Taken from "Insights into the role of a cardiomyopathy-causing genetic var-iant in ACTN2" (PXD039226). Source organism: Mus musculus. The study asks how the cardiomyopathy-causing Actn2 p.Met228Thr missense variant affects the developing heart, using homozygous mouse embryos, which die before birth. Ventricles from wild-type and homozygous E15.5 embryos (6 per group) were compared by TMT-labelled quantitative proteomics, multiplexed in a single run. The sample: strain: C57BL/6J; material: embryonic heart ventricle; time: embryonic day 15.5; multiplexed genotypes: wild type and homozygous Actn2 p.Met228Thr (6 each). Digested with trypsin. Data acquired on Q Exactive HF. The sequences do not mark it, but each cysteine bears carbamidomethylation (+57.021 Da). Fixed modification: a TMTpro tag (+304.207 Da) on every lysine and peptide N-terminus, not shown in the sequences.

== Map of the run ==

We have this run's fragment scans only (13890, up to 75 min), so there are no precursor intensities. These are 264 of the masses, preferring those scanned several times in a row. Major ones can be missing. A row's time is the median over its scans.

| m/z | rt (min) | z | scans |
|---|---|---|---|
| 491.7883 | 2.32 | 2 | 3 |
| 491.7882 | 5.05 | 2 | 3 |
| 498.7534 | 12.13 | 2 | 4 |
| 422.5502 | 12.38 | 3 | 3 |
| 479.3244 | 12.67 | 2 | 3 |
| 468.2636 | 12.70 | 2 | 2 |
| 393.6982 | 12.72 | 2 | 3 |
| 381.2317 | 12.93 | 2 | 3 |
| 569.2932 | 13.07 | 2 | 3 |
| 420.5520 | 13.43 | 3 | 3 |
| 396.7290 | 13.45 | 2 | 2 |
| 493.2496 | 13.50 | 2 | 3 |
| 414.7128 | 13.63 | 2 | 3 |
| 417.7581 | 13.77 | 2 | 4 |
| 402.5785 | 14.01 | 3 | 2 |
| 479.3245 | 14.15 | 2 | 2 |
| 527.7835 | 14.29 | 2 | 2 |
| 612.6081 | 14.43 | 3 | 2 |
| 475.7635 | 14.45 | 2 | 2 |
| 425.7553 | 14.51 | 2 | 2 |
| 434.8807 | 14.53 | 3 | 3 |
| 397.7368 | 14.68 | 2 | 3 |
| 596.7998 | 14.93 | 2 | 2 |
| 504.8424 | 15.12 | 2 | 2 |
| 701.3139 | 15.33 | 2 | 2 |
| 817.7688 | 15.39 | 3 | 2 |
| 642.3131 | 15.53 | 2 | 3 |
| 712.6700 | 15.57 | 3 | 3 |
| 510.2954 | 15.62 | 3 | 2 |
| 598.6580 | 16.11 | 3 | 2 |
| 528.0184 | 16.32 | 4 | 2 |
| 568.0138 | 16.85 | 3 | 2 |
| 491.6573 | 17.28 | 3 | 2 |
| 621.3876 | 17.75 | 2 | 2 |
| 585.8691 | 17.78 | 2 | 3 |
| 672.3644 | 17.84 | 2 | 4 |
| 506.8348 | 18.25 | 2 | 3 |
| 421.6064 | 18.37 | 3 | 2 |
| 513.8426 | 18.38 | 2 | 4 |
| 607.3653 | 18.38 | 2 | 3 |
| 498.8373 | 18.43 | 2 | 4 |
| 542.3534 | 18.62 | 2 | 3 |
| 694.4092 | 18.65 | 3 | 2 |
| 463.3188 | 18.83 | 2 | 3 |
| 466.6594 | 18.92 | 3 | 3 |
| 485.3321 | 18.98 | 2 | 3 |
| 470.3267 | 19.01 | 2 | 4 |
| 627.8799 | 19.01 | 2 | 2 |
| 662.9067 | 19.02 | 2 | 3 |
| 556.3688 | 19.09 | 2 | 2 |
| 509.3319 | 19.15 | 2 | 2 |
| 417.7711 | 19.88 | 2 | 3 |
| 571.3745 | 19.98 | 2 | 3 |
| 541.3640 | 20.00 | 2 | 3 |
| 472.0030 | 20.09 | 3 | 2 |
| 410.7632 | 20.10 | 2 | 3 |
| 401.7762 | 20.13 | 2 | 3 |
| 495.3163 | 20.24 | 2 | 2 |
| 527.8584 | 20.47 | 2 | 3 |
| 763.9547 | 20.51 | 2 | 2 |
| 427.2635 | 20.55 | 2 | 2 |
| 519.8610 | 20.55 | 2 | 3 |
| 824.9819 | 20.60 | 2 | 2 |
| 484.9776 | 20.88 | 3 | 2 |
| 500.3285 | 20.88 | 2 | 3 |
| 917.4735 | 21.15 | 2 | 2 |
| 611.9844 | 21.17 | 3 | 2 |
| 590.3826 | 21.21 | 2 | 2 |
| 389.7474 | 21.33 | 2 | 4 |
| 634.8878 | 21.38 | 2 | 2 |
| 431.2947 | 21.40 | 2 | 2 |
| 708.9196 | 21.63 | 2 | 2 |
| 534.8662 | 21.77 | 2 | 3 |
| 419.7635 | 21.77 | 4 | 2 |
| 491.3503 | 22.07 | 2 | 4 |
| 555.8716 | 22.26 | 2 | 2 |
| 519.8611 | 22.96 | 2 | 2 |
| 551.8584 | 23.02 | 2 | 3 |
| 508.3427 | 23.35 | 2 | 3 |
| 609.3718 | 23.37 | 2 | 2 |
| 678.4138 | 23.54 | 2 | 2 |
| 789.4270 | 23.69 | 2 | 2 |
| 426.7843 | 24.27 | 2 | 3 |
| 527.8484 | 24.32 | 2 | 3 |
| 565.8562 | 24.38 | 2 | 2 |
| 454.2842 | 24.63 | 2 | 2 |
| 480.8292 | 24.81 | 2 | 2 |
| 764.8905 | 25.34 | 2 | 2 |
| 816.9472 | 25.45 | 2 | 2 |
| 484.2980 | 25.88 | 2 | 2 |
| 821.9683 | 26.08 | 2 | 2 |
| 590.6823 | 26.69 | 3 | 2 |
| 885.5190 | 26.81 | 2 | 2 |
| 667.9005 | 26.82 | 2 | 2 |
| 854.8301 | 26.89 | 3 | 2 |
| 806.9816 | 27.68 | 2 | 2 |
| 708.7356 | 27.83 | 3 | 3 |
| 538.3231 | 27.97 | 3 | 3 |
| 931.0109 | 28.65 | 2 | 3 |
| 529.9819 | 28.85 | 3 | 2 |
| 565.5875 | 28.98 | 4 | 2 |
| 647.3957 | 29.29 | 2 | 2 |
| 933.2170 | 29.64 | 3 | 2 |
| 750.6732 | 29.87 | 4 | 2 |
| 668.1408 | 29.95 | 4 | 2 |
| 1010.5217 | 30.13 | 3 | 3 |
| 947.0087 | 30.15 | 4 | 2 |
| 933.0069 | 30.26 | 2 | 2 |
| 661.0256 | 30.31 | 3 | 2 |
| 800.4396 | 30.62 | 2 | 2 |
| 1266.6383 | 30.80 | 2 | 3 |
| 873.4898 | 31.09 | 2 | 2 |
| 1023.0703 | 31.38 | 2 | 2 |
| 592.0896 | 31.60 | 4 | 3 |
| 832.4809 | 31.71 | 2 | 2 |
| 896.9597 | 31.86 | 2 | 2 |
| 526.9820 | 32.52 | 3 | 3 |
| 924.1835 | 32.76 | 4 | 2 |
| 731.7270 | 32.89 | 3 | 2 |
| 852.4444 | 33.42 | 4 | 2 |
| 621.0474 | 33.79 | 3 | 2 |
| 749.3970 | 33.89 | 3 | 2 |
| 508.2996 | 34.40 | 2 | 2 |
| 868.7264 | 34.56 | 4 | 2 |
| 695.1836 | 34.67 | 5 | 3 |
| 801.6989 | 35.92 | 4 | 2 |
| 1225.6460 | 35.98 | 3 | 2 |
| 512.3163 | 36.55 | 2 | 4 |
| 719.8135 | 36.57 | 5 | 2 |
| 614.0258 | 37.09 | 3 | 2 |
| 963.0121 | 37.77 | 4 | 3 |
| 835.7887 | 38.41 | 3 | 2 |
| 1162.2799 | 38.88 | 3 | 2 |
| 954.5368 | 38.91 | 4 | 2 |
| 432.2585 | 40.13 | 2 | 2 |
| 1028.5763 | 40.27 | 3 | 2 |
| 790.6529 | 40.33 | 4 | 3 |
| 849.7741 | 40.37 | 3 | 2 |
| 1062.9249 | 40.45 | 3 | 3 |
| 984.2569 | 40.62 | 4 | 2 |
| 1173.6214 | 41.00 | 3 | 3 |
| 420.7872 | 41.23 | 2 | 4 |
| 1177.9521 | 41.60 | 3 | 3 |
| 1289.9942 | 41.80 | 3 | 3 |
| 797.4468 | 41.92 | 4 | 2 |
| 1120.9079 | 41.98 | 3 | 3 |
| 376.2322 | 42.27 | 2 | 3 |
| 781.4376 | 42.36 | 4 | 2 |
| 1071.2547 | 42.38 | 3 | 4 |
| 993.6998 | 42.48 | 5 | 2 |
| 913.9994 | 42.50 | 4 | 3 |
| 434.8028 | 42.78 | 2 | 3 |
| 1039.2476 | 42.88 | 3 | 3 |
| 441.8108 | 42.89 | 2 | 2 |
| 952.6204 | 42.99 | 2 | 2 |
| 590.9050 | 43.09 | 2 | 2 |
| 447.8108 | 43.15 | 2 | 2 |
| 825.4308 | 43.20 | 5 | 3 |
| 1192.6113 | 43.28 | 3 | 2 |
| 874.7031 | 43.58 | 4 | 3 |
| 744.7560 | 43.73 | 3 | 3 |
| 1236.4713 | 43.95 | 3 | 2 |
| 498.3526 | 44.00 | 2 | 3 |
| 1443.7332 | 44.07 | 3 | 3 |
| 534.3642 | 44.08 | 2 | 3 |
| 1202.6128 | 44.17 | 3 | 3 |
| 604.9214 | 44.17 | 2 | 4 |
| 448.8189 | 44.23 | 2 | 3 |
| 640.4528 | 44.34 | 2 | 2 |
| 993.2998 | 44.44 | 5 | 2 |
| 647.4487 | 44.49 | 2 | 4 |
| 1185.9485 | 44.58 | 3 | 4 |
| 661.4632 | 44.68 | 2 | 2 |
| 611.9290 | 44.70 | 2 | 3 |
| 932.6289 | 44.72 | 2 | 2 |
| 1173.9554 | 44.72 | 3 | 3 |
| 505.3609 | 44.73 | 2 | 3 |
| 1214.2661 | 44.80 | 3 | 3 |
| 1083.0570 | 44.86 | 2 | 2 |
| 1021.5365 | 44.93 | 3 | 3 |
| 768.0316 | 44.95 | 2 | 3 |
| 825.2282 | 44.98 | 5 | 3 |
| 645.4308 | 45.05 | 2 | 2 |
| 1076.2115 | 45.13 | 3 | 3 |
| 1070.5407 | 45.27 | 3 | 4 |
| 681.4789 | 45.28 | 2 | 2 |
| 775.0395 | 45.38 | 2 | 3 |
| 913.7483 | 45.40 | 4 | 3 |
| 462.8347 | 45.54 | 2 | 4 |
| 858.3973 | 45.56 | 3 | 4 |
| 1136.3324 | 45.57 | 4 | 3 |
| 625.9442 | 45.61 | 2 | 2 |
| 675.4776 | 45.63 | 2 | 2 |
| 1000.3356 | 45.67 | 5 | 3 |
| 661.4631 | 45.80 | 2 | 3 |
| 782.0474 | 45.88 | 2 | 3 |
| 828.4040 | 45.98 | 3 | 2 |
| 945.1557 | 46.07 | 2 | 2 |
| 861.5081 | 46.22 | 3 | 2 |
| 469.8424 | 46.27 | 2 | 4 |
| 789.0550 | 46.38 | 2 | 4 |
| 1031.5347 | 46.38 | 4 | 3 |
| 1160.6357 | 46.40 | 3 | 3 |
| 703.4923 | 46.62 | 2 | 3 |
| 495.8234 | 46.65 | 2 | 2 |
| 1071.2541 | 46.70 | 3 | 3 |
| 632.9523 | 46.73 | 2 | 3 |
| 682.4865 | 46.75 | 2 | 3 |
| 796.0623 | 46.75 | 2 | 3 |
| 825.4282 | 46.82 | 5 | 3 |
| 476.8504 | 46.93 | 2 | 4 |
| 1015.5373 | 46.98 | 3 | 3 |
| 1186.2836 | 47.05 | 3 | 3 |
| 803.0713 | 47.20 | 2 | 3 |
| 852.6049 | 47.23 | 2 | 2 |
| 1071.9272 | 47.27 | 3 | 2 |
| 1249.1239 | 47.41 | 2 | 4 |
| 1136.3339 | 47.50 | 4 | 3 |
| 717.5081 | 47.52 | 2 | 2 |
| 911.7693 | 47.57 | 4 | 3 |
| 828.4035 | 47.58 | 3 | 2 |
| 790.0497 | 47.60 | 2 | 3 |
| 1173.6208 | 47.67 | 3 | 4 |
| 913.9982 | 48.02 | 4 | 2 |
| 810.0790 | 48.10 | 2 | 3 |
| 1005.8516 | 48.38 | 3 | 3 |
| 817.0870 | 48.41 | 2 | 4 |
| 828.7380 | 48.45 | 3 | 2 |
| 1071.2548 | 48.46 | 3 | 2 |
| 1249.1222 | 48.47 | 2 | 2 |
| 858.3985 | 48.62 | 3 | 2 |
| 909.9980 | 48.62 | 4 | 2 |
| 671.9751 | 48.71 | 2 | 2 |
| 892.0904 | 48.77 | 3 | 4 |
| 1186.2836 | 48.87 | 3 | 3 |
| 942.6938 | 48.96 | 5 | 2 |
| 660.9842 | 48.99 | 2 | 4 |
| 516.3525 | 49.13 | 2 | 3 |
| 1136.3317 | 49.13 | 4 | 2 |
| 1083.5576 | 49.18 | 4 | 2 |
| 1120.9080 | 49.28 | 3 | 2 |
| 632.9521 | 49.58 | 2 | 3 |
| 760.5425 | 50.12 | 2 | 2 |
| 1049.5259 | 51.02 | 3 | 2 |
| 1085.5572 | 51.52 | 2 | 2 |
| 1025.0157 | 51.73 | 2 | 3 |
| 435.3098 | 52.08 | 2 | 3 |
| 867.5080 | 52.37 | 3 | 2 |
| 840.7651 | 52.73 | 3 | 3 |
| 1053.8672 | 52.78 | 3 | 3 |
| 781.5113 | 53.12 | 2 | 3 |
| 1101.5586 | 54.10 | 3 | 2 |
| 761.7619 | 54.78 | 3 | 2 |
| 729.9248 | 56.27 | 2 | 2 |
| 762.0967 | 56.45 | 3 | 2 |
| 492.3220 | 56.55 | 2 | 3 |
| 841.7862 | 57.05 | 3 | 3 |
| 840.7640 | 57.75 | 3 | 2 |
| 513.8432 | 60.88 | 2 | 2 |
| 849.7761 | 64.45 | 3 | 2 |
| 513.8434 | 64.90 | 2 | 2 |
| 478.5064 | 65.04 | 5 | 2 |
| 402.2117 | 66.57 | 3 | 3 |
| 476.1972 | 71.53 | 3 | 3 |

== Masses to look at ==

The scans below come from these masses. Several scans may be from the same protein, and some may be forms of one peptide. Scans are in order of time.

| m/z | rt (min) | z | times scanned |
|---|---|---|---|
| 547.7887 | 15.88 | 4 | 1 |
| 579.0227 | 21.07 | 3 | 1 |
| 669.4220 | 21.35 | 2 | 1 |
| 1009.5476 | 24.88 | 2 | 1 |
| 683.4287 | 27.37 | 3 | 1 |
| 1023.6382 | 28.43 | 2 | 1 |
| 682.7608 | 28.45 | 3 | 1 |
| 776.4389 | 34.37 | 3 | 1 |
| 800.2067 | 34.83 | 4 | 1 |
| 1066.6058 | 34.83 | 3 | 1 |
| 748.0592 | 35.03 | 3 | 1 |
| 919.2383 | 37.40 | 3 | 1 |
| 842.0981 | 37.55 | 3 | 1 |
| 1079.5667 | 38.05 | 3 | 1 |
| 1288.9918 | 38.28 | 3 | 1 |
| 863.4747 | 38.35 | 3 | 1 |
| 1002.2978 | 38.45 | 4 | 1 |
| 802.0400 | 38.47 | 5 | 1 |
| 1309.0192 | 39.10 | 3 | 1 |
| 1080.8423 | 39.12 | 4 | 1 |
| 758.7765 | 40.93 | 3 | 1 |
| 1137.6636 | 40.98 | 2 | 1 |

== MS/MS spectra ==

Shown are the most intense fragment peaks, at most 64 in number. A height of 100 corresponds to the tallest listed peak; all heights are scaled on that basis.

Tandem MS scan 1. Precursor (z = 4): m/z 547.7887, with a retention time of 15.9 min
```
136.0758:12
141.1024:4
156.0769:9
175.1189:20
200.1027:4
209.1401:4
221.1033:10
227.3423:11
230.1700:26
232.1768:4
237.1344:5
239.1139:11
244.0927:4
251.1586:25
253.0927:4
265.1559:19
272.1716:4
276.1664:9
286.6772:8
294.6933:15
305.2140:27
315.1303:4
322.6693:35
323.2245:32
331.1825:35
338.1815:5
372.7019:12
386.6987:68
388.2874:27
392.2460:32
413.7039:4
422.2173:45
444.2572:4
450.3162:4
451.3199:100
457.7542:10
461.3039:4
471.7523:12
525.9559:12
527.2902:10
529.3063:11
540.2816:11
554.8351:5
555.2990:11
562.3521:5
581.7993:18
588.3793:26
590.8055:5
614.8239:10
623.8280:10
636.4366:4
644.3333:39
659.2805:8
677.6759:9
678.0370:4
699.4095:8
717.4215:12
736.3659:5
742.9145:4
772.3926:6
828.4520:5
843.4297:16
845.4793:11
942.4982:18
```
What it could be:
1. SHDQAVHTYQEHK (prob. 99%)
Source protein: Leukotriene A-4 hydrolase (Lta4h, P24527)
Peak annotations: {"136.0758": "imm. Y", "200.1027": "internal QA", "209.1401": "internal VH-CO", "221.1033": "internal HT-H2O", "237.1344": "internal VH", "239.1139": "internal HT", "244.0927": "internal DQ", "253.0927": "internal HD", "265.1559": "b2++", "294.6933": "y2++", "305.2140": "whole tag", "315.1303": "internal DQA", "322.6693": "b3++", "338.1815": "internal VHT", "386.6987": "b4++", "392.2460": "b1", "413.7039": "b5-NH3++", "422.2173": "b5++", "451.3199": "y1", "471.7523": "b6++", "529.3063": "b2", "540.2816": "b7++", "555.2990": "y6++", "581.7993": "b8-H2O++", "588.3793": "y2", "590.8055": "b8++", "614.8239": "y7-H2O++", "623.8280": "y7++", "644.3333": "b3", "699.4095": "y3-H2O", "717.4215": "y3", "736.3659": "b10++", "772.3926": "b4", "828.4520": "y4-NH3", "843.4297": "b5", "845.4793": "y4", "942.4982": "b6"}

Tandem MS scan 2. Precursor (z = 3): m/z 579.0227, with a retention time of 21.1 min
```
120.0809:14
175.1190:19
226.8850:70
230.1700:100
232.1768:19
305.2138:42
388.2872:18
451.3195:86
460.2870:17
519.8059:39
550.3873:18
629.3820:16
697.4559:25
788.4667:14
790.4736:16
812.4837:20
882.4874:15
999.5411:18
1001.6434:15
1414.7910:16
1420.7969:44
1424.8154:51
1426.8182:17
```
What it could be:
1. KGEDFVK (prob. 90%)
Source protein: Malate dehydrogenase, mitochondrial (Mdh2, P08249)
Peak annotations: {"120.0809": "imm. F", "305.2138": "whole tag", "451.3195": "y1", "519.8059": "b4++", "550.3873": "y2", "697.4559": "y3", "812.4837": "y4"}

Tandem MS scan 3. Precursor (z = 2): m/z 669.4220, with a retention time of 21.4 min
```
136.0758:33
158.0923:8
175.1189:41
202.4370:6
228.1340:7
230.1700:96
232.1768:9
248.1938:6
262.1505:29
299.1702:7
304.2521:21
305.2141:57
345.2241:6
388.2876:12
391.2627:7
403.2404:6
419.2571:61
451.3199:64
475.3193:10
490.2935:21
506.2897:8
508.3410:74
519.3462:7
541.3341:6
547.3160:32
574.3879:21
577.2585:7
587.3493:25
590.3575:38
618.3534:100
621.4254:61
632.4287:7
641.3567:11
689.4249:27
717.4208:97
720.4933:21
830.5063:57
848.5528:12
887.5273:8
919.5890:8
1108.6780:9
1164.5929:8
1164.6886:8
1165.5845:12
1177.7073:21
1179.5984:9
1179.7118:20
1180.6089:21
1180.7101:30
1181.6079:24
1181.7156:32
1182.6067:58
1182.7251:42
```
What it could be:
1. NAGAVIGK (prob. 99%)
Source protein: Heterogeneous nuclear ribonucleoprotein K (Hnrnpk, P61979)
Peak annotations: {"228.1340": "internal GAV", "299.1702": "internal AGAV", "305.2141": "whole tag", "391.2627": "a1", "419.2571": "b1", "451.3199": "y1", "490.2935": "b2", "508.3410": "y2", "547.3160": "b3", "590.3575": "a4", "618.3534": "b4", "621.4254": "y3", "689.4249": "a5", "717.4208": "b5", "720.4933": "y4", "830.5063": "b6", "848.5528": "y6", "887.5273": "b7", "919.5890": "y7"}

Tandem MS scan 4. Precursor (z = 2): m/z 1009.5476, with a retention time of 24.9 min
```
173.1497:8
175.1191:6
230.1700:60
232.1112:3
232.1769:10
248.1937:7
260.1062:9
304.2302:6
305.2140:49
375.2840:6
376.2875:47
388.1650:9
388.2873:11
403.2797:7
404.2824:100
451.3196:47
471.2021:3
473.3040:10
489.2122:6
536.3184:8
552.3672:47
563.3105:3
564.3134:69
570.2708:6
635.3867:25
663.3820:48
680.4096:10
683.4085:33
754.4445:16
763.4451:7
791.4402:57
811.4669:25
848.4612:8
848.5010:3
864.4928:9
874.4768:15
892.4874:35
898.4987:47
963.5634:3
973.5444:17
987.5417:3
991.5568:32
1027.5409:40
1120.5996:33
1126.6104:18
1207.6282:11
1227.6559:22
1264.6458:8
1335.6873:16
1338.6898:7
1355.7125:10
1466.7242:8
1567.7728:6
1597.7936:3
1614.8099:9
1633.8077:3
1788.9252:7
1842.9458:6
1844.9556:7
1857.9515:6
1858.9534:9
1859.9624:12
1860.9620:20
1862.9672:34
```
What it could be:
1. VCVQTVESGAMTK (prob. 99%)
Source protein: Isocitrate dehydrogenase [NADP], mitochondrial (Idh2, P54071)
Peak annotations: {"232.1112": "internal CV-CO", "260.1062": "internal CV", "305.2140": "whole tag", "376.2875": "a1", "388.1650": "internal CVQ", "404.2824": "b1", "451.3196": "y1", "489.2122": "internal CVQT", "536.3184": "a2", "552.3672": "y2", "564.3134": "b2", "635.3867": "a3", "663.3820": "b3", "683.4085": "y3", "754.4445": "y4", "763.4451": "a4", "791.4402": "b4", "811.4669": "y5", "864.4928": "a5", "874.4768": "b5-H2O", "892.4874": "b5", "898.4987": "y6", "963.5634": "a6", "973.5444": "b6-H2O", "991.5568": "b6", "1027.5409": "y7", "1120.5996": "b7", "1126.6104": "y8", "1207.6282": "b8", "1227.6559": "y9", "1264.6458": "b9", "1335.6873": "b10", "1338.6898": "y10-NH3", "1355.7125": "y10", "1466.7242": "b11", "1567.7728": "b12", "1597.7936": "y12-NH3", "1614.8099": "y12"}

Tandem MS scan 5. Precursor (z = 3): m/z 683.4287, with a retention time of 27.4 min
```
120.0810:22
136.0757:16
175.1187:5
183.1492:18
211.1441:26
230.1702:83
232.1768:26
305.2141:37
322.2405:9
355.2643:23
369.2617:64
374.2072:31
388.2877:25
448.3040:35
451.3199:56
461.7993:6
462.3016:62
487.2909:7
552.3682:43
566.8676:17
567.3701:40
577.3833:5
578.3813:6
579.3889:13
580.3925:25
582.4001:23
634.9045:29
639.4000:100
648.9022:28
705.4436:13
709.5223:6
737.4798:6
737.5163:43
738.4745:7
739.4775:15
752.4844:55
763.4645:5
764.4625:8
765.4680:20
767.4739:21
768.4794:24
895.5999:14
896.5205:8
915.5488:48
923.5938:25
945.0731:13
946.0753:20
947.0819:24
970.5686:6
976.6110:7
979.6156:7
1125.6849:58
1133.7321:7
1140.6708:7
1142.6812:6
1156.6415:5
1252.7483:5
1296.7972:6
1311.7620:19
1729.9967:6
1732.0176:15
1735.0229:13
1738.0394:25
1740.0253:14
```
What it could be:
1. KWPLYLSTK (prob. 99%)
Source protein: Isocitrate dehydrogenase [NADP], mitochondrial (Idh2, P54071)
Peak annotations: {"136.0757": "imm. Y", "183.1492": "internal PL-CO", "211.1441": "internal PL", "305.2141": "whole tag", "369.2617": "b1++", "374.2072": "internal PLY", "451.3199": "y1", "462.3016": "b2++", "487.2909": "internal PLYL", "552.3682": "y2", "567.3701": "b4++", "639.4000": "y3", "648.9022": "b5++", "705.4436": "b6++", "709.5223": "a1", "737.5163": "b1", "752.4844": "y4", "895.5999": "a2", "915.5488": "y5", "923.5938": "b2", "1125.6849": "y7", "1133.7321": "b4", "1296.7972": "b5", "1311.7620": "y8"}

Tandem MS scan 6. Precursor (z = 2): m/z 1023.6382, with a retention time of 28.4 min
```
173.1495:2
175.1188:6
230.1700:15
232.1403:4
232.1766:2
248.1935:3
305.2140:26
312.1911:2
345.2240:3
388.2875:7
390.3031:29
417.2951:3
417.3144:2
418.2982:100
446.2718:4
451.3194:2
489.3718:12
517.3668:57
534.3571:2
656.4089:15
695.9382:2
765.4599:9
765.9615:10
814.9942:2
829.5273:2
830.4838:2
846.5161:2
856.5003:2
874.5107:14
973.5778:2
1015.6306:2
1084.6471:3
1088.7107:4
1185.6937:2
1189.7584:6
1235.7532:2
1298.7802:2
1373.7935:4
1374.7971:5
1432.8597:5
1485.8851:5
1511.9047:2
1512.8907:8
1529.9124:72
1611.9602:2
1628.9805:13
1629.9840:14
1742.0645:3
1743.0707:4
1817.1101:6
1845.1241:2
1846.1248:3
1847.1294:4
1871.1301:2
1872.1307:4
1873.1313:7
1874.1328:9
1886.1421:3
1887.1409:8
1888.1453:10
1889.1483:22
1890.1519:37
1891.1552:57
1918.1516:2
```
What it could be:
1. LVPGWTKPITIGR (prob. 99%)
Source protein: Isocitrate dehydrogenase [NADP], mitochondrial (Idh2, P54071)
Peak annotations: {"175.1188": "y1", "232.1403": "y2", "305.2140": "whole tag", "312.1911": "internal PIT", "345.2240": "y3", "390.3031": "a1", "418.2982": "b1", "446.2718": "y4", "489.3718": "a2", "517.3668": "b2", "534.3571": "internal TK", "656.4089": "y6", "695.9382": "b7++", "765.4599": "y11++", "765.9615": "y11++ iso1", "814.9942": "y12++", "874.5107": "internal PGWTK", "1088.7107": "y7", "1189.7584": "y8", "1432.8597": "y10", "1511.9047": "y11-H2O", "1512.8907": "y11-NH3", "1529.9124": "y11", "1611.9602": "y12-NH3", "1628.9805": "y12", "1629.9840": "y12 iso1"}

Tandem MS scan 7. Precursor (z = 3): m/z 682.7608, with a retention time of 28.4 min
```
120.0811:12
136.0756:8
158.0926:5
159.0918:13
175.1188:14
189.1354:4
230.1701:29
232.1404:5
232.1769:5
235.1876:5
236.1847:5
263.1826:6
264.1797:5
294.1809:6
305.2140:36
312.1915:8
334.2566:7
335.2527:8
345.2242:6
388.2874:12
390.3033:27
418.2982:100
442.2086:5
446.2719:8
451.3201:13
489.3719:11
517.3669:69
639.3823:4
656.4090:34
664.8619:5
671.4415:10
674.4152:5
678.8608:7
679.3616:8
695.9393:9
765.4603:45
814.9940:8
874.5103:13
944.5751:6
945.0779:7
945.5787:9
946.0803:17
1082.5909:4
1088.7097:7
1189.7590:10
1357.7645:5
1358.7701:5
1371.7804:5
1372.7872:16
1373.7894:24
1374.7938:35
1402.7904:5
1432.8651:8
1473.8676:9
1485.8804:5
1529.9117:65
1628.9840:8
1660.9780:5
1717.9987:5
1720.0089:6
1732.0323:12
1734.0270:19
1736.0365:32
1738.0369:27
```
Same neutral mass as scan 6, at another charge and at about the same time. The peaks in common include scan 6's y6, y7, y8, y10, y11, y11++, y12 and y12++.
What it could be:
1. LVPGWTKPITIGR (prob. 99%)
Source protein: Isocitrate dehydrogenase [NADP], mitochondrial (Idh2, P54071)
Peak annotations: {"158.0926": "y1-NH3", "159.0918": "imm. W", "175.1188": "y1", "232.1404": "y2", "294.1809": "internal PIT-H2O", "305.2140": "whole tag", "312.1915": "internal PIT", "345.2242": "y3", "390.3033": "a1", "418.2982": "b1", "442.2086": "internal PGWT", "446.2719": "y4", "489.3719": "a2", "517.3669": "b2", "639.3823": "y6-NH3", "656.4090": "y6", "671.4415": "b4", "695.9393": "b7++", "765.4603": "y11++", "814.9940": "y12++", "874.5103": "internal PGWTK", "1088.7097": "y7", "1189.7590": "y8", "1432.8651": "y10", "1529.9117": "y11", "1628.9840": "y12"}

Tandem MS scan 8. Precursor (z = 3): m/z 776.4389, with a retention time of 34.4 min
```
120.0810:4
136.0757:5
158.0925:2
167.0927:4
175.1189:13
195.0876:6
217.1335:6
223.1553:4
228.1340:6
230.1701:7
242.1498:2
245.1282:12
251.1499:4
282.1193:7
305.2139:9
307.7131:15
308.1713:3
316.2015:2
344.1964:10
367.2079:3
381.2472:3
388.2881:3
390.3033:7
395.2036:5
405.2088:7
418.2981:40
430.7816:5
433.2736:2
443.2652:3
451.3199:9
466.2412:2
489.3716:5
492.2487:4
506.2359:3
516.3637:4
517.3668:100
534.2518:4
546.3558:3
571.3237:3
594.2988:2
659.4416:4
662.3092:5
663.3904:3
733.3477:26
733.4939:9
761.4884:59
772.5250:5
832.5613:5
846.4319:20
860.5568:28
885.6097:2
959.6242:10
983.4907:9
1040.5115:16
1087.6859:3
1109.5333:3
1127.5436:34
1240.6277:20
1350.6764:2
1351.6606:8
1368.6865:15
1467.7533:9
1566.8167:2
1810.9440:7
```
What it could be:
1. LVPFVVQLSGHLAQETER (prob. 99%)
Source protein: Apolipoprotein A-IV (Apoa4, P06728)
Peak annotations: {"120.0810": "imm. F", "158.0925": "y1-NH3", "167.0927": "internal GH-CO", "175.1189": "y1", "195.0876": "internal GH", "217.1335": "internal PF-CO", "223.1553": "internal HL-CO", "228.1340": "internal VQ", "242.1498": "internal QL", "245.1282": "internal PF", "251.1499": "internal HL", "282.1193": "internal SGH", "305.2139": "whole tag", "308.1713": "internal GHL", "344.1964": "internal VPF", "390.3033": "a1", "395.2036": "internal LSGH", "405.2088": "y3", "418.2981": "b1", "443.2652": "internal VPFV", "489.3716": "a2", "492.2487": "y8++", "517.3668": "b2", "534.2518": "y4", "571.3237": "internal PFVVQ", "662.3092": "y5", "733.3477": "y6", "733.4939": "a4", "761.4884": "b4", "832.5613": "a5", "846.4319": "y7", "860.5568": "b5", "959.6242": "b6", "983.4907": "y8", "1040.5115": "y9", "1087.6859": "b7", "1109.5333": "y10-H2O", "1127.5436": "y10", "1240.6277": "y11", "1350.6764": "y12-H2O", "1351.6606": "y12-NH3", "1368.6865": "y12", "1467.7533": "y13", "1566.8167": "y14", "1810.9440": "y16"}

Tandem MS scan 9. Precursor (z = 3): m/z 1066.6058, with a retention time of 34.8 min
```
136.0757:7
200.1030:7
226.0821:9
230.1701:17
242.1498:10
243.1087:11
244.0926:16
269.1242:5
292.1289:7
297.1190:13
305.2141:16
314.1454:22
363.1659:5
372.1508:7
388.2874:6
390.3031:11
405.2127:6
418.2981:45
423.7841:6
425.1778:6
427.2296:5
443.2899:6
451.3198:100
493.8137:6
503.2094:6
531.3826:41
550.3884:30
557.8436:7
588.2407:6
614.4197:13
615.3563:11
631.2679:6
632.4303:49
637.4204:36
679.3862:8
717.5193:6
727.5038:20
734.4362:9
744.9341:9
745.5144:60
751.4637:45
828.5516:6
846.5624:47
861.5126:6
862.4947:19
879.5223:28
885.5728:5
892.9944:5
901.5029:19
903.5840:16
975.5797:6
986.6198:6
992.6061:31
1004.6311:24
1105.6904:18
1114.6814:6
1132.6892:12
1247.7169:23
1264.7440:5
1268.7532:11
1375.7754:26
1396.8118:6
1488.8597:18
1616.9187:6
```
What it could be:
1. IITITGTQDQIQNAQYLLQNSVK (prob. 99%)
Source protein: Heterogeneous nuclear ribonucleoprotein K (Hnrnpk, P61979)
Peak annotations: {"136.0757": "imm. Y", "200.1030": "internal AQ", "242.1498": "internal QI", "243.1087": "internal QN", "244.0926": "internal QD", "292.1289": "internal QY", "305.2141": "whole tag", "314.1454": "internal QNA", "363.1659": "internal AQY", "372.1508": "internal QDQ", "390.3031": "a1", "405.2127": "internal QYL", "418.2981": "b1", "427.2296": "internal IQNA", "451.3198": "y1", "531.3826": "b2", "550.3884": "y2", "614.4197": "b3-H2O", "632.4303": "b3", "637.4204": "y3", "717.5193": "a4", "727.5038": "b4-H2O", "745.5144": "b4", "751.4637": "y4", "828.5516": "b5-H2O", "846.5624": "b5", "861.5126": "y5-H2O", "862.4947": "y5-NH3", "879.5223": "y5", "885.5728": "b6-H2O", "903.5840": "b6", "975.5797": "y6-NH3", "986.6198": "b7-H2O", "992.6061": "y6", "1004.6311": "b7", "1105.6904": "y7", "1114.6814": "b8-H2O", "1132.6892": "b8", "1247.7169": "b9", "1268.7532": "y8", "1375.7754": "b10", "1396.8118": "y9", "1488.8597": "b11", "1616.9187": "b12"}

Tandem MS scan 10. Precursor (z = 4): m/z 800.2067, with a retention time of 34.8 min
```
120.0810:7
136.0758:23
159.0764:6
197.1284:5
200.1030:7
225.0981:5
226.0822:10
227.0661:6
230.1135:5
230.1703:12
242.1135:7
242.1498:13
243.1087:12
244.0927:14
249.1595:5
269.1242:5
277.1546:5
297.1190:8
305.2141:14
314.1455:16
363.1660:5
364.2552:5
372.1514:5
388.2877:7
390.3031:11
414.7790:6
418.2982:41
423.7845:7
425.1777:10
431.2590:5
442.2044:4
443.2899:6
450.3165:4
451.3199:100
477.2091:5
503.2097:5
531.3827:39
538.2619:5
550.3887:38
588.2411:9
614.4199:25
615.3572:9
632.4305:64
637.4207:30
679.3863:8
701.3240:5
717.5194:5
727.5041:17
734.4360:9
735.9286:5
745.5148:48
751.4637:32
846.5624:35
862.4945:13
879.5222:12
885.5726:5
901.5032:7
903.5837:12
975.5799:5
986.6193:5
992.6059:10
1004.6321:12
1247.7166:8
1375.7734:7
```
Same neutral mass as scan 9, in a different charge state and at about the same time. The peaks in common include scan 9's b9, b10, y1, y2, y3, y4, y5 and y6.
What it could be:
1. IITITGTQDQIQNAQYLLQNSVK (prob. 99%)
Source protein: Heterogeneous nuclear ribonucleoprotein K (Hnrnpk, P61979)
Peak annotations: {"136.0758": "imm. Y", "159.0764": "internal TG", "200.1030": "internal AQ", "230.1135": "internal TQ", "242.1498": "internal QI", "243.1087": "internal QN", "244.0927": "internal QD", "249.1595": "internal YL-CO", "277.1546": "internal YL", "305.2141": "whole tag", "314.1455": "internal QNA", "363.1660": "internal AQY", "372.1514": "internal QDQ", "390.3031": "a1", "418.2982": "b1", "431.2590": "y5-H2O++", "442.2044": "internal QNAQ", "451.3199": "y1", "477.2091": "internal NAQY", "531.3827": "b2", "550.3887": "y2", "614.4199": "b3-H2O", "632.4305": "b3", "637.4207": "y3", "717.5194": "a4", "727.5041": "b4-H2O", "745.5148": "b4", "751.4637": "y4", "846.5624": "b5", "862.4945": "y5-NH3", "879.5222": "y5", "885.5726": "b6-H2O", "903.5837": "b6", "975.5799": "y6-NH3", "986.6193": "b7-H2O", "992.6059": "y6", "1004.6321": "b7", "1247.7166": "b9", "1375.7734": "b10"}

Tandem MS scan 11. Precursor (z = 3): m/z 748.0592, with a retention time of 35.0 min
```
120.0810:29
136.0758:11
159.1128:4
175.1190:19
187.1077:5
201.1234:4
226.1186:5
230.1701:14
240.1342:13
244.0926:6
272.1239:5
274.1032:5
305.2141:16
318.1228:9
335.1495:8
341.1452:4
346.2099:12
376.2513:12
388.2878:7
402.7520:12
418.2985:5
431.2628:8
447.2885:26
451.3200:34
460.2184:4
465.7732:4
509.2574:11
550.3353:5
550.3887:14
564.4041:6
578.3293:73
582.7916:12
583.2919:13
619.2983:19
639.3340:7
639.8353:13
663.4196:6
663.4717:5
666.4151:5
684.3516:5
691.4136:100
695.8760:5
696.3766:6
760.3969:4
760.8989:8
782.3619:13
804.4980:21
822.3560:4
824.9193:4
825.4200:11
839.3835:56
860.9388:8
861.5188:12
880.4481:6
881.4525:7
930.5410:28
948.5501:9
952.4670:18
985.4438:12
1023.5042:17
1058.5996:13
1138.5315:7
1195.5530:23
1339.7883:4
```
What it could be:
1. AAMLLGSVGDALGYGNICR (prob. 99%)
Source protein: Inactive ADP-ribosyltransferase ARH2 (Adprhl1, Q8BGK2)
Peak annotations: {"136.0758": "imm. Y", "159.1128": "internal SV-CO", "175.1190": "y1", "187.1077": "internal SV", "244.0926": "internal GDA", "272.1239": "internal VGD", "305.2141": "whole tag", "318.1228": "y2-NH3", "335.1495": "y2", "376.2513": "b1", "447.2885": "b2", "550.3353": "a3", "578.3293": "b3", "619.2983": "y5", "663.4196": "a4", "691.4136": "b4", "782.3619": "y6", "804.4980": "b5", "822.3560": "y7-NH3", "839.3835": "y7", "861.5188": "b6", "930.5410": "b7-H2O", "948.5501": "b7", "952.4670": "y8", "1023.5042": "y9", "1138.5315": "y10", "1195.5530": "y11"}

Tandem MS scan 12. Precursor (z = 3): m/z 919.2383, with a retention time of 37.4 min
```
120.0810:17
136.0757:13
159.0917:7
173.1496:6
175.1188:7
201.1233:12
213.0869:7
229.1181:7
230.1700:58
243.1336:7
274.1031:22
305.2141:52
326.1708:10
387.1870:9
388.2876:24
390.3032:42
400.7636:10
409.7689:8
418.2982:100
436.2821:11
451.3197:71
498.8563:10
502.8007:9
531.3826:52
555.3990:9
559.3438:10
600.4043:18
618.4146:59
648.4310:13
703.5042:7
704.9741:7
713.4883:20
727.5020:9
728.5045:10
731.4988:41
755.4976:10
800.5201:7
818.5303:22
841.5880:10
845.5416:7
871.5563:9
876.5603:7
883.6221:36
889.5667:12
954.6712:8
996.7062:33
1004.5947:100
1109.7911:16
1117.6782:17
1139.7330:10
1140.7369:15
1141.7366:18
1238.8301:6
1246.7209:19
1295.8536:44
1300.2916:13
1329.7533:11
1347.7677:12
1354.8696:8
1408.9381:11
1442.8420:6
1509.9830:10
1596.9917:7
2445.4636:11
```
What it could be:
1. ILSISADIETIGEILKK (prob. 99%)
Source protein: Heterogeneous nuclear ribonucleoprotein K (Hnrnpk, P61979)
Peak annotations: {"201.1233": "internal LS", "229.1181": "internal DI", "243.1336": "internal IE", "274.1031": "internal SAD", "305.2141": "whole tag", "387.1870": "internal ISAD", "390.3032": "a1", "418.2982": "b1", "451.3197": "y1", "498.8563": "y3++", "531.3826": "b2", "555.3990": "y4++", "600.4043": "b3-H2O", "618.4146": "b3", "648.4310": "y6++", "703.5042": "a4", "704.9741": "y7++", "713.4883": "b4-H2O", "731.4988": "b4", "755.4976": "y8++", "800.5201": "b5-H2O", "818.5303": "b5", "871.5563": "b6-H2O", "876.5603": "y10++", "883.6221": "y2", "889.5667": "b6", "996.7062": "y3", "1004.5947": "b7", "1109.7911": "y4", "1117.6782": "b8", "1238.8301": "y5", "1246.7209": "b9", "1295.8536": "y6", "1329.7533": "b10-H2O", "1347.7677": "b10", "1408.9381": "y7", "1442.8420": "b11-H2O", "1509.9830": "y8"}

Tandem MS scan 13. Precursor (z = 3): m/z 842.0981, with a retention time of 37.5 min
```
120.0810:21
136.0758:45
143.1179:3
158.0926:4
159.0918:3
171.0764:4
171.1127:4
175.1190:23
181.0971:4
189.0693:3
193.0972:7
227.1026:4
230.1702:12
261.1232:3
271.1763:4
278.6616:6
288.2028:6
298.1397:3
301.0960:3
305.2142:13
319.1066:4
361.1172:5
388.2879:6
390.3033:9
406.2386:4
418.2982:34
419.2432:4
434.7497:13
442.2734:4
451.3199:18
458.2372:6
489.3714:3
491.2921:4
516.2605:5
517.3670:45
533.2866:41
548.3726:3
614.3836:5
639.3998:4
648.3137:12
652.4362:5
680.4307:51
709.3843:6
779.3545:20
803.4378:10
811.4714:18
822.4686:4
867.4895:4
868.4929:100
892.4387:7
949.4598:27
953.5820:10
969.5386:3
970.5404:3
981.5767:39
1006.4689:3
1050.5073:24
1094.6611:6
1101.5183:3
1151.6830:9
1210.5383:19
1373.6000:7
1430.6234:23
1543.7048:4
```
What it could be:
1. LVYMGLLGYCTGLMDNMLR (prob. 99%)
Source protein: NADH dehydrogenase [ubiquinone] 1 subunit C2 (Ndufc2, Q9CQ54)
Peak annotations: {"136.0758": "imm. Y", "143.1179": "internal GL-CO", "158.0926": "y1-NH3", "171.1127": "internal GL", "175.1190": "y1", "189.0693": "internal MG", "271.1763": "y2-NH3", "288.2028": "y2", "301.0960": "internal CTG-H2O", "305.2142": "whole tag", "319.1066": "internal CTG", "361.1172": "internal MDN", "390.3033": "a1", "418.2982": "b1", "419.2432": "y3", "489.3714": "a2", "516.2605": "y4-NH3", "517.3670": "b2", "533.2866": "y4", "648.3137": "y5", "652.4362": "a3", "680.4307": "b3", "779.3545": "y6", "811.4714": "b4", "868.4929": "b5", "892.4387": "y7", "949.4598": "y8", "953.5820": "a6", "981.5767": "b6", "1050.5073": "y9", "1094.6611": "b7", "1151.6830": "b8", "1210.5383": "y10", "1373.6000": "y11", "1430.6234": "y12", "1543.7048": "y13"}

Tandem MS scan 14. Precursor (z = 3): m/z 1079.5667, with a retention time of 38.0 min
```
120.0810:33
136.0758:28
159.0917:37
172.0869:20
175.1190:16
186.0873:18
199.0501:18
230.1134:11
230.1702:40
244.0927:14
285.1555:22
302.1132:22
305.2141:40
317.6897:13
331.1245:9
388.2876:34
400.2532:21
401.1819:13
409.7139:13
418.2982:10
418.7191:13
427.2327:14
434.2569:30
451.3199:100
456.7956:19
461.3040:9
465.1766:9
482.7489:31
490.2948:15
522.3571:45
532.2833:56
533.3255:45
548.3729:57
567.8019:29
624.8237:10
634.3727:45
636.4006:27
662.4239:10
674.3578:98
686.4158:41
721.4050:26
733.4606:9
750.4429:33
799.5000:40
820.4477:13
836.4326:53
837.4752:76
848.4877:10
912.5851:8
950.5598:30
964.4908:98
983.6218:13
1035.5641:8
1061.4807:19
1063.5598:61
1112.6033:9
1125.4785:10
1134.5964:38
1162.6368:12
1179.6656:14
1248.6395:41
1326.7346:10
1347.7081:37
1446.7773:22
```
What it could be:
1. EVTSDQVANVVWDYFTQLSNNAK (prob. 90%)
Source protein: Apolipoprotein A-IV (Apoa4, P06728)
Peak annotations: {"120.0810": "imm. F", "136.0758": "imm. Y", "159.0917": "imm. W", "186.0873": "internal AN", "230.1134": "internal TQ", "244.0927": "internal DQ", "285.1555": "internal VAN", "302.1132": "internal WD", "305.2141": "whole tag", "331.1245": "internal SDQ", "401.1819": "internal VWD", "434.2569": "b1", "451.3199": "y1", "465.1766": "internal WDY", "522.3571": "y2", "533.3255": "b2", "634.3727": "b3", "636.4006": "y3", "721.4050": "b4", "750.4429": "y4", "820.4477": "y5-NH3", "836.4326": "b5", "837.4752": "y5", "950.5598": "y6", "964.4908": "b6", "1035.5641": "a7", "1063.5598": "b7", "1134.5964": "b8", "1162.6368": "y8-NH3", "1179.6656": "y8", "1248.6395": "b9", "1326.7346": "y9", "1347.7081": "b10", "1446.7773": "b11"}

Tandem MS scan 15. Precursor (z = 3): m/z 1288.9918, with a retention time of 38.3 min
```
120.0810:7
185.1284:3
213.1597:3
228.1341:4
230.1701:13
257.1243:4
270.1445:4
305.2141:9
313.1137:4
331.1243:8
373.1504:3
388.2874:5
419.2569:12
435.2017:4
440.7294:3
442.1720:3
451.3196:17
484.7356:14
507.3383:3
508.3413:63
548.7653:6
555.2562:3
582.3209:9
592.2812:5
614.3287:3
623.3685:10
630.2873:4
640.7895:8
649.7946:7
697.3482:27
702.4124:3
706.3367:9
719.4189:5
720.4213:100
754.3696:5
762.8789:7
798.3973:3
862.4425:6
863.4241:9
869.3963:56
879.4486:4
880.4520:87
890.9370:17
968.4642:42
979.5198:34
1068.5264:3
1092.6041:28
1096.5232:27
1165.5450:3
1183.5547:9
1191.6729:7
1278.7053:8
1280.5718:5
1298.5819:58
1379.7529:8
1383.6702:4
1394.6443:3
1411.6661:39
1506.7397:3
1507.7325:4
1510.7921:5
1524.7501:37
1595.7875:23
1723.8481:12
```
What it could be:
1. NYDGDVQSDILAQGFGSLGLMTSVLVCPDGK (prob. 99%)
Source protein: Isocitrate dehydrogenase [NADP], mitochondrial (Idh2, P54071)
Peak annotations: {"120.0810": "imm. F", "185.1284": "internal LA", "213.1597": "internal VL", "228.1341": "internal VQ", "257.1243": "internal AQG", "305.2141": "whole tag", "313.1137": "internal QSD-H2O", "331.1243": "internal QSD", "419.2569": "b1", "440.7294": "y5++", "451.3196": "y1", "508.3413": "y2", "582.3209": "b2", "623.3685": "y3", "697.3482": "b3", "702.4124": "y4-H2O", "720.4213": "y4", "754.3696": "b4", "862.4425": "y5-H2O", "863.4241": "y5-NH3", "869.3963": "b5", "880.4520": "y5", "968.4642": "b6", "979.5198": "y6", "1068.5264": "a7", "1092.6041": "y7", "1096.5232": "b7", "1165.5450": "b8-H2O", "1183.5547": "b8", "1191.6729": "y8", "1278.7053": "y9", "1280.5718": "b9-H2O", "1298.5819": "b9", "1379.7529": "y10", "1383.6702": "a10", "1394.6443": "b10-NH3", "1411.6661": "b10", "1506.7397": "b11-H2O", "1507.7325": "b11-NH3", "1510.7921": "y11", "1524.7501": "b11", "1595.7875": "b12", "1723.8481": "b13"}

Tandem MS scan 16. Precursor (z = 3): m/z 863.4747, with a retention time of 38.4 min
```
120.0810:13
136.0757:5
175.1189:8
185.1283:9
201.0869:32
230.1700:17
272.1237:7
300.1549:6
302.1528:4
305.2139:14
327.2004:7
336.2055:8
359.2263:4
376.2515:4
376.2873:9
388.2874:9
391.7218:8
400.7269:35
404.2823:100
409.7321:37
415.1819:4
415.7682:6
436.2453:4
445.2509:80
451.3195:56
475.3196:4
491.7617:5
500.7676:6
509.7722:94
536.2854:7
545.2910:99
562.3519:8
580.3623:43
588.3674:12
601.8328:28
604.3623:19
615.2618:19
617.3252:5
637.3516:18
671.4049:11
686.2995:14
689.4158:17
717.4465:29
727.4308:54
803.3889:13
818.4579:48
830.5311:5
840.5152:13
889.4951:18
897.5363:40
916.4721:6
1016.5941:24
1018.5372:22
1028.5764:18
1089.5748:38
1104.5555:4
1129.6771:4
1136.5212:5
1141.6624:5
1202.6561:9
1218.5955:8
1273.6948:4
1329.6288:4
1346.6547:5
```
What it could be:
1. VPSTEAEALASSLMGLFEK (prob. 99%)
Source protein: Rab GDP dissociation inhibitor beta (Gdi2, Q61598)
Peak annotations: {"120.0810": "imm. F", "185.1283": "internal AL", "201.0869": "internal EA", "272.1237": "internal AEA", "302.1528": "internal LMG", "305.2139": "whole tag", "376.2873": "a1", "404.2823": "b1", "415.1819": "internal PSTE", "451.3195": "y1", "562.3519": "y2-H2O", "580.3623": "y2", "588.3674": "b3", "615.2618": "internal PSTEAE", "671.4049": "b4-H2O", "689.4158": "b4", "727.4308": "y3", "818.4579": "b5", "840.5152": "y4", "889.4951": "b6", "897.5363": "y5", "1018.5372": "b7", "1028.5764": "y6", "1089.5748": "b8", "1141.6624": "y7", "1202.6561": "b9", "1273.6948": "b10"}

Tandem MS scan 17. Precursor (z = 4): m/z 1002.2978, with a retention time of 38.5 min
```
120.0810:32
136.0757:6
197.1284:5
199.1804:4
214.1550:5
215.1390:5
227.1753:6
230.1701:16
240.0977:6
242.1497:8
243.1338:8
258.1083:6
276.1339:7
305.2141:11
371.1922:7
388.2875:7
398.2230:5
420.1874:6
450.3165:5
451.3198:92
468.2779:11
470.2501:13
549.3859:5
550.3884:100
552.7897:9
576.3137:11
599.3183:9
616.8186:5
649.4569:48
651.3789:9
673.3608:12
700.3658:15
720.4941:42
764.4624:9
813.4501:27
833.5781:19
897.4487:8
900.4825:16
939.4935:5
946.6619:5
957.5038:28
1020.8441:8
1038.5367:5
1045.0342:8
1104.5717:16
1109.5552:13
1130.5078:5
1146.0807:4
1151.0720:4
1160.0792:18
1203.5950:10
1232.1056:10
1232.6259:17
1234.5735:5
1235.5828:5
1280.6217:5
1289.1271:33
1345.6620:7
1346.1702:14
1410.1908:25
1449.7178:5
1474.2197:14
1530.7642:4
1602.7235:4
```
What it could be:
1. YMTISGFQIEETIDRETSGNLEQLLLAVVK (prob. 99%)
Source protein: Annexin A5 (Anxa5, P48036)
Peak annotations: {"120.0810": "imm. F", "136.0757": "imm. Y", "197.1284": "internal TI-H2O", "199.1804": "internal LL-CO", "214.1550": "internal QI-CO", "215.1390": "internal TI", "227.1753": "internal LL", "240.0977": "internal EQ-H2O", "242.1497": "internal QI", "243.1338": "internal IE", "258.1083": "internal EQ", "276.1339": "internal FQ", "305.2141": "whole tag", "371.1922": "internal QIE", "420.1874": "internal SGFQ", "451.3198": "y1", "468.2779": "b1", "550.3884": "y2", "599.3183": "b2", "649.4569": "y3", "700.3658": "b3", "720.4941": "y4", "813.4501": "b4", "833.5781": "y5", "900.4825": "b5", "939.4935": "b6-H2O", "946.6619": "y6", "957.5038": "b6", "1045.0342": "b15++", "1104.5717": "b7", "1109.5552": "b16++", "1151.0720": "b17-H2O++", "1160.0792": "b17++", "1203.5950": "b18++", "1232.1056": "b19++", "1232.6259": "b8", "1280.6217": "b20-NH3++", "1289.1271": "b20++", "1345.6620": "b21++", "1346.1702": "b21++ iso1", "1410.1908": "b22++", "1474.2197": "b23++", "1530.7642": "b24++"}

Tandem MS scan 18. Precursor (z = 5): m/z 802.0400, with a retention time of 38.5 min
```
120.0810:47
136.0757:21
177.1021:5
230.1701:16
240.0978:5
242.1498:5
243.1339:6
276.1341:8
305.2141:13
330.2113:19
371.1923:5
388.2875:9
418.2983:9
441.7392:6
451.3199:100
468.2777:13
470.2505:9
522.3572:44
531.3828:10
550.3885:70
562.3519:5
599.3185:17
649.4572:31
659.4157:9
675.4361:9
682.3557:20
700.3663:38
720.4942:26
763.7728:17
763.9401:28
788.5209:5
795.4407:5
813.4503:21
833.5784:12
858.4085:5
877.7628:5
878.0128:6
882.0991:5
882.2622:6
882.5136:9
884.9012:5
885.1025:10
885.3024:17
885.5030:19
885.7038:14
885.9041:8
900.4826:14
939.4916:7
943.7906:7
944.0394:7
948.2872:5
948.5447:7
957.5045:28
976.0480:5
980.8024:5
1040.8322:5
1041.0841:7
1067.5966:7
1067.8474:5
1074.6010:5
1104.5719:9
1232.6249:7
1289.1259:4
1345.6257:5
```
Same neutral mass as scan 17, in a different charge state and at about the same time. Recurring here: that scan's b7, b8, b20++, y1, y2, y3, y4 and y5.
What it could be:
1. YMTISGFQIEETIDRETSGNLEQLLLAVVK (prob. 90%)
Source protein: Annexin A5 (Anxa5, P48036)
Peak annotations: {"120.0810": "imm. F", "136.0757": "imm. Y", "242.1498": "internal QI", "243.1339": "internal IE", "276.1341": "internal FQ", "305.2141": "whole tag", "371.1923": "internal QIE", "451.3199": "y1", "468.2777": "b1", "550.3885": "y2", "599.3185": "b2", "649.4572": "y3", "682.3557": "b3-H2O", "700.3663": "b3", "720.4942": "y4", "795.4407": "b4-H2O", "813.4503": "b4", "833.5784": "y5", "900.4826": "b5", "939.4916": "b6-H2O", "957.5045": "b6", "1104.5719": "b7", "1232.6249": "b8", "1289.1259": "b20++"}

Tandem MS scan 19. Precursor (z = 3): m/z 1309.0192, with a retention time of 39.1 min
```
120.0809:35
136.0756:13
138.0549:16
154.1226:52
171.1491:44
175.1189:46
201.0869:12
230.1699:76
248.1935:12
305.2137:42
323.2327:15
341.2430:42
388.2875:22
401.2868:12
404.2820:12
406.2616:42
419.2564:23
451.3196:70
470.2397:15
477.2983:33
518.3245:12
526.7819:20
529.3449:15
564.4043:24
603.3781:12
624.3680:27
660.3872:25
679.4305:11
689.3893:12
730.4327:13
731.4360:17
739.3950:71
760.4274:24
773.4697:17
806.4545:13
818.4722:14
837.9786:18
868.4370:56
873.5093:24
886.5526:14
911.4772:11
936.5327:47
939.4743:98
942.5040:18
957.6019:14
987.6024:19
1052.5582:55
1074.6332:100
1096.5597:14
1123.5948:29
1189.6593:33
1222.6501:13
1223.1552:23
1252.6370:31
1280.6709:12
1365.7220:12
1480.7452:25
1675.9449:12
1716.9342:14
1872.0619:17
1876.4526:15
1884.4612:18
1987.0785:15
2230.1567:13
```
What it could be:
1. TAFDEAIAELDTLNEDSYKDSTLIMQLLR via the M+1 peak (prob. 98%)
Source protein: 14-3-3 protein theta (Ywhaq, P68254)
Peak annotations: {"120.0809": "imm. F", "136.0756": "imm. Y", "175.1189": "y1", "201.0869": "internal EA", "305.2137": "whole tag", "401.2868": "y3", "406.2616": "b1", "477.2983": "b2", "529.3449": "y4", "624.3680": "b3", "660.3872": "y5", "739.3950": "b4", "773.4697": "y6", "868.4370": "b5", "886.5526": "y7", "911.4772": "a6", "936.5327": "y13++", "939.4743": "b6", "987.6024": "y8", "1052.5582": "b7", "1074.6332": "y9", "1123.5948": "b8", "1189.6593": "y10", "1222.6501": "y18++", "1223.1552": "y18++ iso1", "1252.6370": "b9", "1365.7220": "b10", "1480.7452": "b11", "1872.0619": "y13", "1987.0785": "y14", "2230.1567": "y16"}

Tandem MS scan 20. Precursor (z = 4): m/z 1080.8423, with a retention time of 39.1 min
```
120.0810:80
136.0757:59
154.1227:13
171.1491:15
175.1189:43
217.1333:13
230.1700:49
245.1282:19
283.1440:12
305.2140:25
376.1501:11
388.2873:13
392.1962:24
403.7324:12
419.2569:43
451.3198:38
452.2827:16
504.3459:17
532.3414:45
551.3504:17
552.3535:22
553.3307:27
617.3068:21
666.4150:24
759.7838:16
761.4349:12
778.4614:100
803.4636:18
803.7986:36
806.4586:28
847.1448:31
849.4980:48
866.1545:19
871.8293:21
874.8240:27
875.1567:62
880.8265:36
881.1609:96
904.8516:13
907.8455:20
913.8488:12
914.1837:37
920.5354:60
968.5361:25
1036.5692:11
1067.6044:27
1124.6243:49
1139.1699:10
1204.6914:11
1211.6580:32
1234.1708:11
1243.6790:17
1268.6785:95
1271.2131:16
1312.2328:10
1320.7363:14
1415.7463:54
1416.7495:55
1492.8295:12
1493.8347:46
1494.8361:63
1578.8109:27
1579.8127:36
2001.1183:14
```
What it could be:
1. NLPFSVENKWRLLAMMTVYFGSGFAAPFFIVR via the M+3 peak (prob. 99%)
Source protein: Cytochrome c oxidase subunit 7C, mitochondrial (Cox7c, P17665)
Peak annotations: {"120.0810": "imm. F", "136.0757": "imm. Y", "175.1189": "y1", "217.1333": "internal PF-CO", "245.1282": "internal PF", "305.2140": "whole tag", "392.1962": "internal PFF", "419.2569": "b1", "504.3459": "a2", "532.3414": "b2", "759.7838": "b14+++", "761.4349": "y6-NH3", "778.4614": "y6", "803.4636": "b15+++", "803.7986": "b15+++ iso1", "847.1448": "b16+++", "849.4980": "y7", "880.8265": "b17+++", "881.1609": "b17+++ iso1", "913.8488": "b18+++", "914.1837": "b18+++ iso1", "920.5354": "y8", "1067.6044": "y9", "1124.6243": "y10", "1139.1699": "b14++", "1204.6914": "b15++", "1211.6580": "y11", "1268.6785": "y12", "1312.2328": "b17-NH3++", "1320.7363": "b17++", "1415.7463": "y13", "1416.7495": "y13 iso1", "1578.8109": "y14", "1579.8127": "y14 iso1"}

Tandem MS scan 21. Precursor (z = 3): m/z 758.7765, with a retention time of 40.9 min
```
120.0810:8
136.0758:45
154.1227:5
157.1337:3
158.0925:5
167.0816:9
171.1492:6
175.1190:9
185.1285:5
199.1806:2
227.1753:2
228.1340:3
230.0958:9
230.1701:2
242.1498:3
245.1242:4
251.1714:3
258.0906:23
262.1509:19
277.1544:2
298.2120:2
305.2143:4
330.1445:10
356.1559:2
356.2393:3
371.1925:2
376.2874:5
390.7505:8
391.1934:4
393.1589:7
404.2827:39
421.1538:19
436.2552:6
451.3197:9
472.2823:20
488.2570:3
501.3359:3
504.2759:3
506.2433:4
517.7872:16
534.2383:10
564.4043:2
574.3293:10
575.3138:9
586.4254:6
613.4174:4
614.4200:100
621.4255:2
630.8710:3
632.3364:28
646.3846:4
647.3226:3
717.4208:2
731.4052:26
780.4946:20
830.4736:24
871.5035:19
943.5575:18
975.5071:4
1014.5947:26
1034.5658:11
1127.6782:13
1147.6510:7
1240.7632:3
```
What it could be:
1. VPIPCYLIALVVGALESR (prob. 99%)
Source protein: Leukotriene A-4 hydrolase (Lta4h, P24527)
Peak annotations: {"136.0758": "imm. Y", "157.1337": "internal IA-CO", "158.0925": "y1-NH3", "175.1190": "y1", "185.1285": "internal IA", "199.1806": "internal LI-CO", "227.1753": "internal LI", "228.1340": "internal VGA", "230.0958": "internal PC-CO", "242.1498": "internal GAL", "245.1242": "y2-NH3", "258.0906": "internal PC", "262.1509": "y2", "277.1544": "internal YL", "298.2120": "internal LIA", "305.2143": "whole tag", "371.1925": "internal GALE", "376.2874": "a1", "391.1934": "y3", "404.2827": "b1", "421.1538": "internal PCY", "472.2823": "y9++", "501.3359": "b2", "504.2759": "y4", "534.2383": "internal IPCY", "575.3138": "y5", "586.4254": "a3", "614.4200": "b3", "632.3364": "y6", "647.3226": "internal PCYLI", "731.4052": "y7", "830.4736": "y8", "871.5035": "b5", "943.5575": "y9", "1014.5947": "y10", "1034.5658": "b6", "1127.6782": "y11", "1147.6510": "b7", "1240.7632": "y12"}
Probable second peptide in the scan: NVQAEEMVEFSSGLK, charge 3, m/z 759.41; its peaks: y1 451.3197, y2 564.4043, y3 621.4255, b3 646.3846, b4 717.4208, b6 975.5071

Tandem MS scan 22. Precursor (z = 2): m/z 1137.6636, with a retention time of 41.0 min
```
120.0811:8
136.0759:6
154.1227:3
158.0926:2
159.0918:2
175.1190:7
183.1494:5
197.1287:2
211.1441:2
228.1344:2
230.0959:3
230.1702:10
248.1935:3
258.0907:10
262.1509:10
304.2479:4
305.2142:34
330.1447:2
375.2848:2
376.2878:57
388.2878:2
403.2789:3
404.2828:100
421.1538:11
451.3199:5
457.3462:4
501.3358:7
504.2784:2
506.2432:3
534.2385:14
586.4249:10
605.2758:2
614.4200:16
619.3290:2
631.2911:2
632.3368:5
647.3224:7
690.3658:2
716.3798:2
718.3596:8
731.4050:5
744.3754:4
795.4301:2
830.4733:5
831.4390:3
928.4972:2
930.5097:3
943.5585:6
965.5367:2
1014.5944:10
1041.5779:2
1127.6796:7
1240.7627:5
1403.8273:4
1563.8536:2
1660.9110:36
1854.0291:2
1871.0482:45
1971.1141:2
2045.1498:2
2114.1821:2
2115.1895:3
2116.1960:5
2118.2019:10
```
Same neutral mass as scan 21, in a different charge state and at about the same time. The peaks in common include scan 21's y4, y6, y7, y8, y9, y10, y11 and y12.
What it could be:
1. VPIPCYLIALVVGALESR (prob. 99%)
Source protein: Leukotriene A-4 hydrolase (Lta4h, P24527)
Peak annotations: {"136.0759": "imm. Y", "158.0926": "y1-NH3", "175.1190": "y1", "183.1494": "internal PI-CO", "211.1441": "internal PI", "228.1344": "internal VGA", "230.0959": "internal PC-CO", "258.0907": "internal PC", "262.1509": "y2", "305.2142": "whole tag", "376.2878": "a1", "404.2828": "b1", "421.1538": "internal PCY", "501.3358": "b2", "504.2784": "y4", "534.2385": "internal IPCY", "586.4249": "a3", "614.4200": "b3", "631.2911": "internal PIPCY", "632.3368": "y6", "647.3224": "internal PCYLI", "718.3596": "internal PCYLIA", "731.4050": "y7", "744.3754": "internal PIPCYL", "830.4733": "y8", "943.5585": "y9", "1014.5944": "y10", "1127.6796": "y11", "1240.7627": "y12", "1403.8273": "y13", "1563.8536": "y14", "1660.9110": "y15", "1854.0291": "y17-NH3", "1871.0482": "y17"}

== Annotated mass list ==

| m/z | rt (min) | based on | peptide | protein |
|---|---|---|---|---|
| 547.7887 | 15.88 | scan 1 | SHDQAVHTYQEHK | Lta4h |
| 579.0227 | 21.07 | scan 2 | KGEDFVK | Mdh2 |
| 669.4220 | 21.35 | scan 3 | NAGAVIGK | Hnrnpk |
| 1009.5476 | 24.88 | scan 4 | VCVQTVESGAMTK | Idh2 |
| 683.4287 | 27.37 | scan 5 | KWPLYLSTK | Idh2 |
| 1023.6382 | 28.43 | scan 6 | LVPGWTKPITIGR | Idh2 |
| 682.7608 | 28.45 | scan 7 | LVPGWTKPITIGR | Idh2 |
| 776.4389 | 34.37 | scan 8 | LVPFVVQLSGHLAQETER | Apoa4 |
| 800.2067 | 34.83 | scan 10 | IITITGTQDQIQNAQYLLQNSVK | Hnrnpk |
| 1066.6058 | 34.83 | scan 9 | IITITGTQDQIQNAQYLLQNSVK | Hnrnpk |
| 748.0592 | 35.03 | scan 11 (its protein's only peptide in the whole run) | AAMLLGSVGDALGYGNICR | Adprhl1 (rests on one peptide) |
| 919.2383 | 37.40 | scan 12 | ILSISADIETIGEILKK | Hnrnpk |
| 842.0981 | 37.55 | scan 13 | LVYMGLLGYCTGLMDNMLR | Ndufc2 |
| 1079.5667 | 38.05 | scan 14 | EVTSDQVANVVWDYFTQLSNNAK | Apoa4 |
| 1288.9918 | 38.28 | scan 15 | NYDGDVQSDILAQGFGSLGLMTSVLVCPDGK | Idh2 |
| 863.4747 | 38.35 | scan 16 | VPSTEAEALASSLMGLFEK | Gdi2 |
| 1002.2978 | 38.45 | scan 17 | YMTISGFQIEETIDRETSGNLEQLLLAVVK | Anxa5 |
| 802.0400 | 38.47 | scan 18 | YMTISGFQIEETIDRETSGNLEQLLLAVVK | Anxa5 |
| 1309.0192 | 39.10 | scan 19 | TAFDEAIAELDTLNEDSYKDSTLIMQLLR via the M+1 peak | Ywhaq |
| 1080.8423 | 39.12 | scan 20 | NLPFSVENKWRLLAMMTVYFGSGFAAPFFIVR via the M+3 peak | Cox7c |
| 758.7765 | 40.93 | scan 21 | VPIPCYLIALVVGALESR | Lta4h |
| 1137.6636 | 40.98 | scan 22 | VPIPCYLIALVVGALESR | Lta4h |

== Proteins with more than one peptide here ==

- Scans 1, 21 and 22: 2 peptides of Leukotriene A-4 hydrolase (Lta4h, P24527). These scans cover residues 196-213 and 581-593 of its 611 residues.
- Scans 3, 9, 10 and 12: 3 peptides of Heterogeneous nuclear ribonucleoprotein K (Hnrnpk, P61979). These scans cover residues 53-60, 87-103 and 434-456 of its 463 residues.
- Scans 4, 5, 6, 7 and 15: 4 peptides of Isocitrate dehydrogenase [NADP], mitochondrial (Idh2, P54071). These scans cover residues 160-172, 243-251, 310-340 and 401-413 of its 452 residues.
- Scans 8 and 14: 2 peptides of Apolipoprotein A-IV (Apoa4, P06728). These scans cover residues 21-43 and 80-97 of its 395 residues.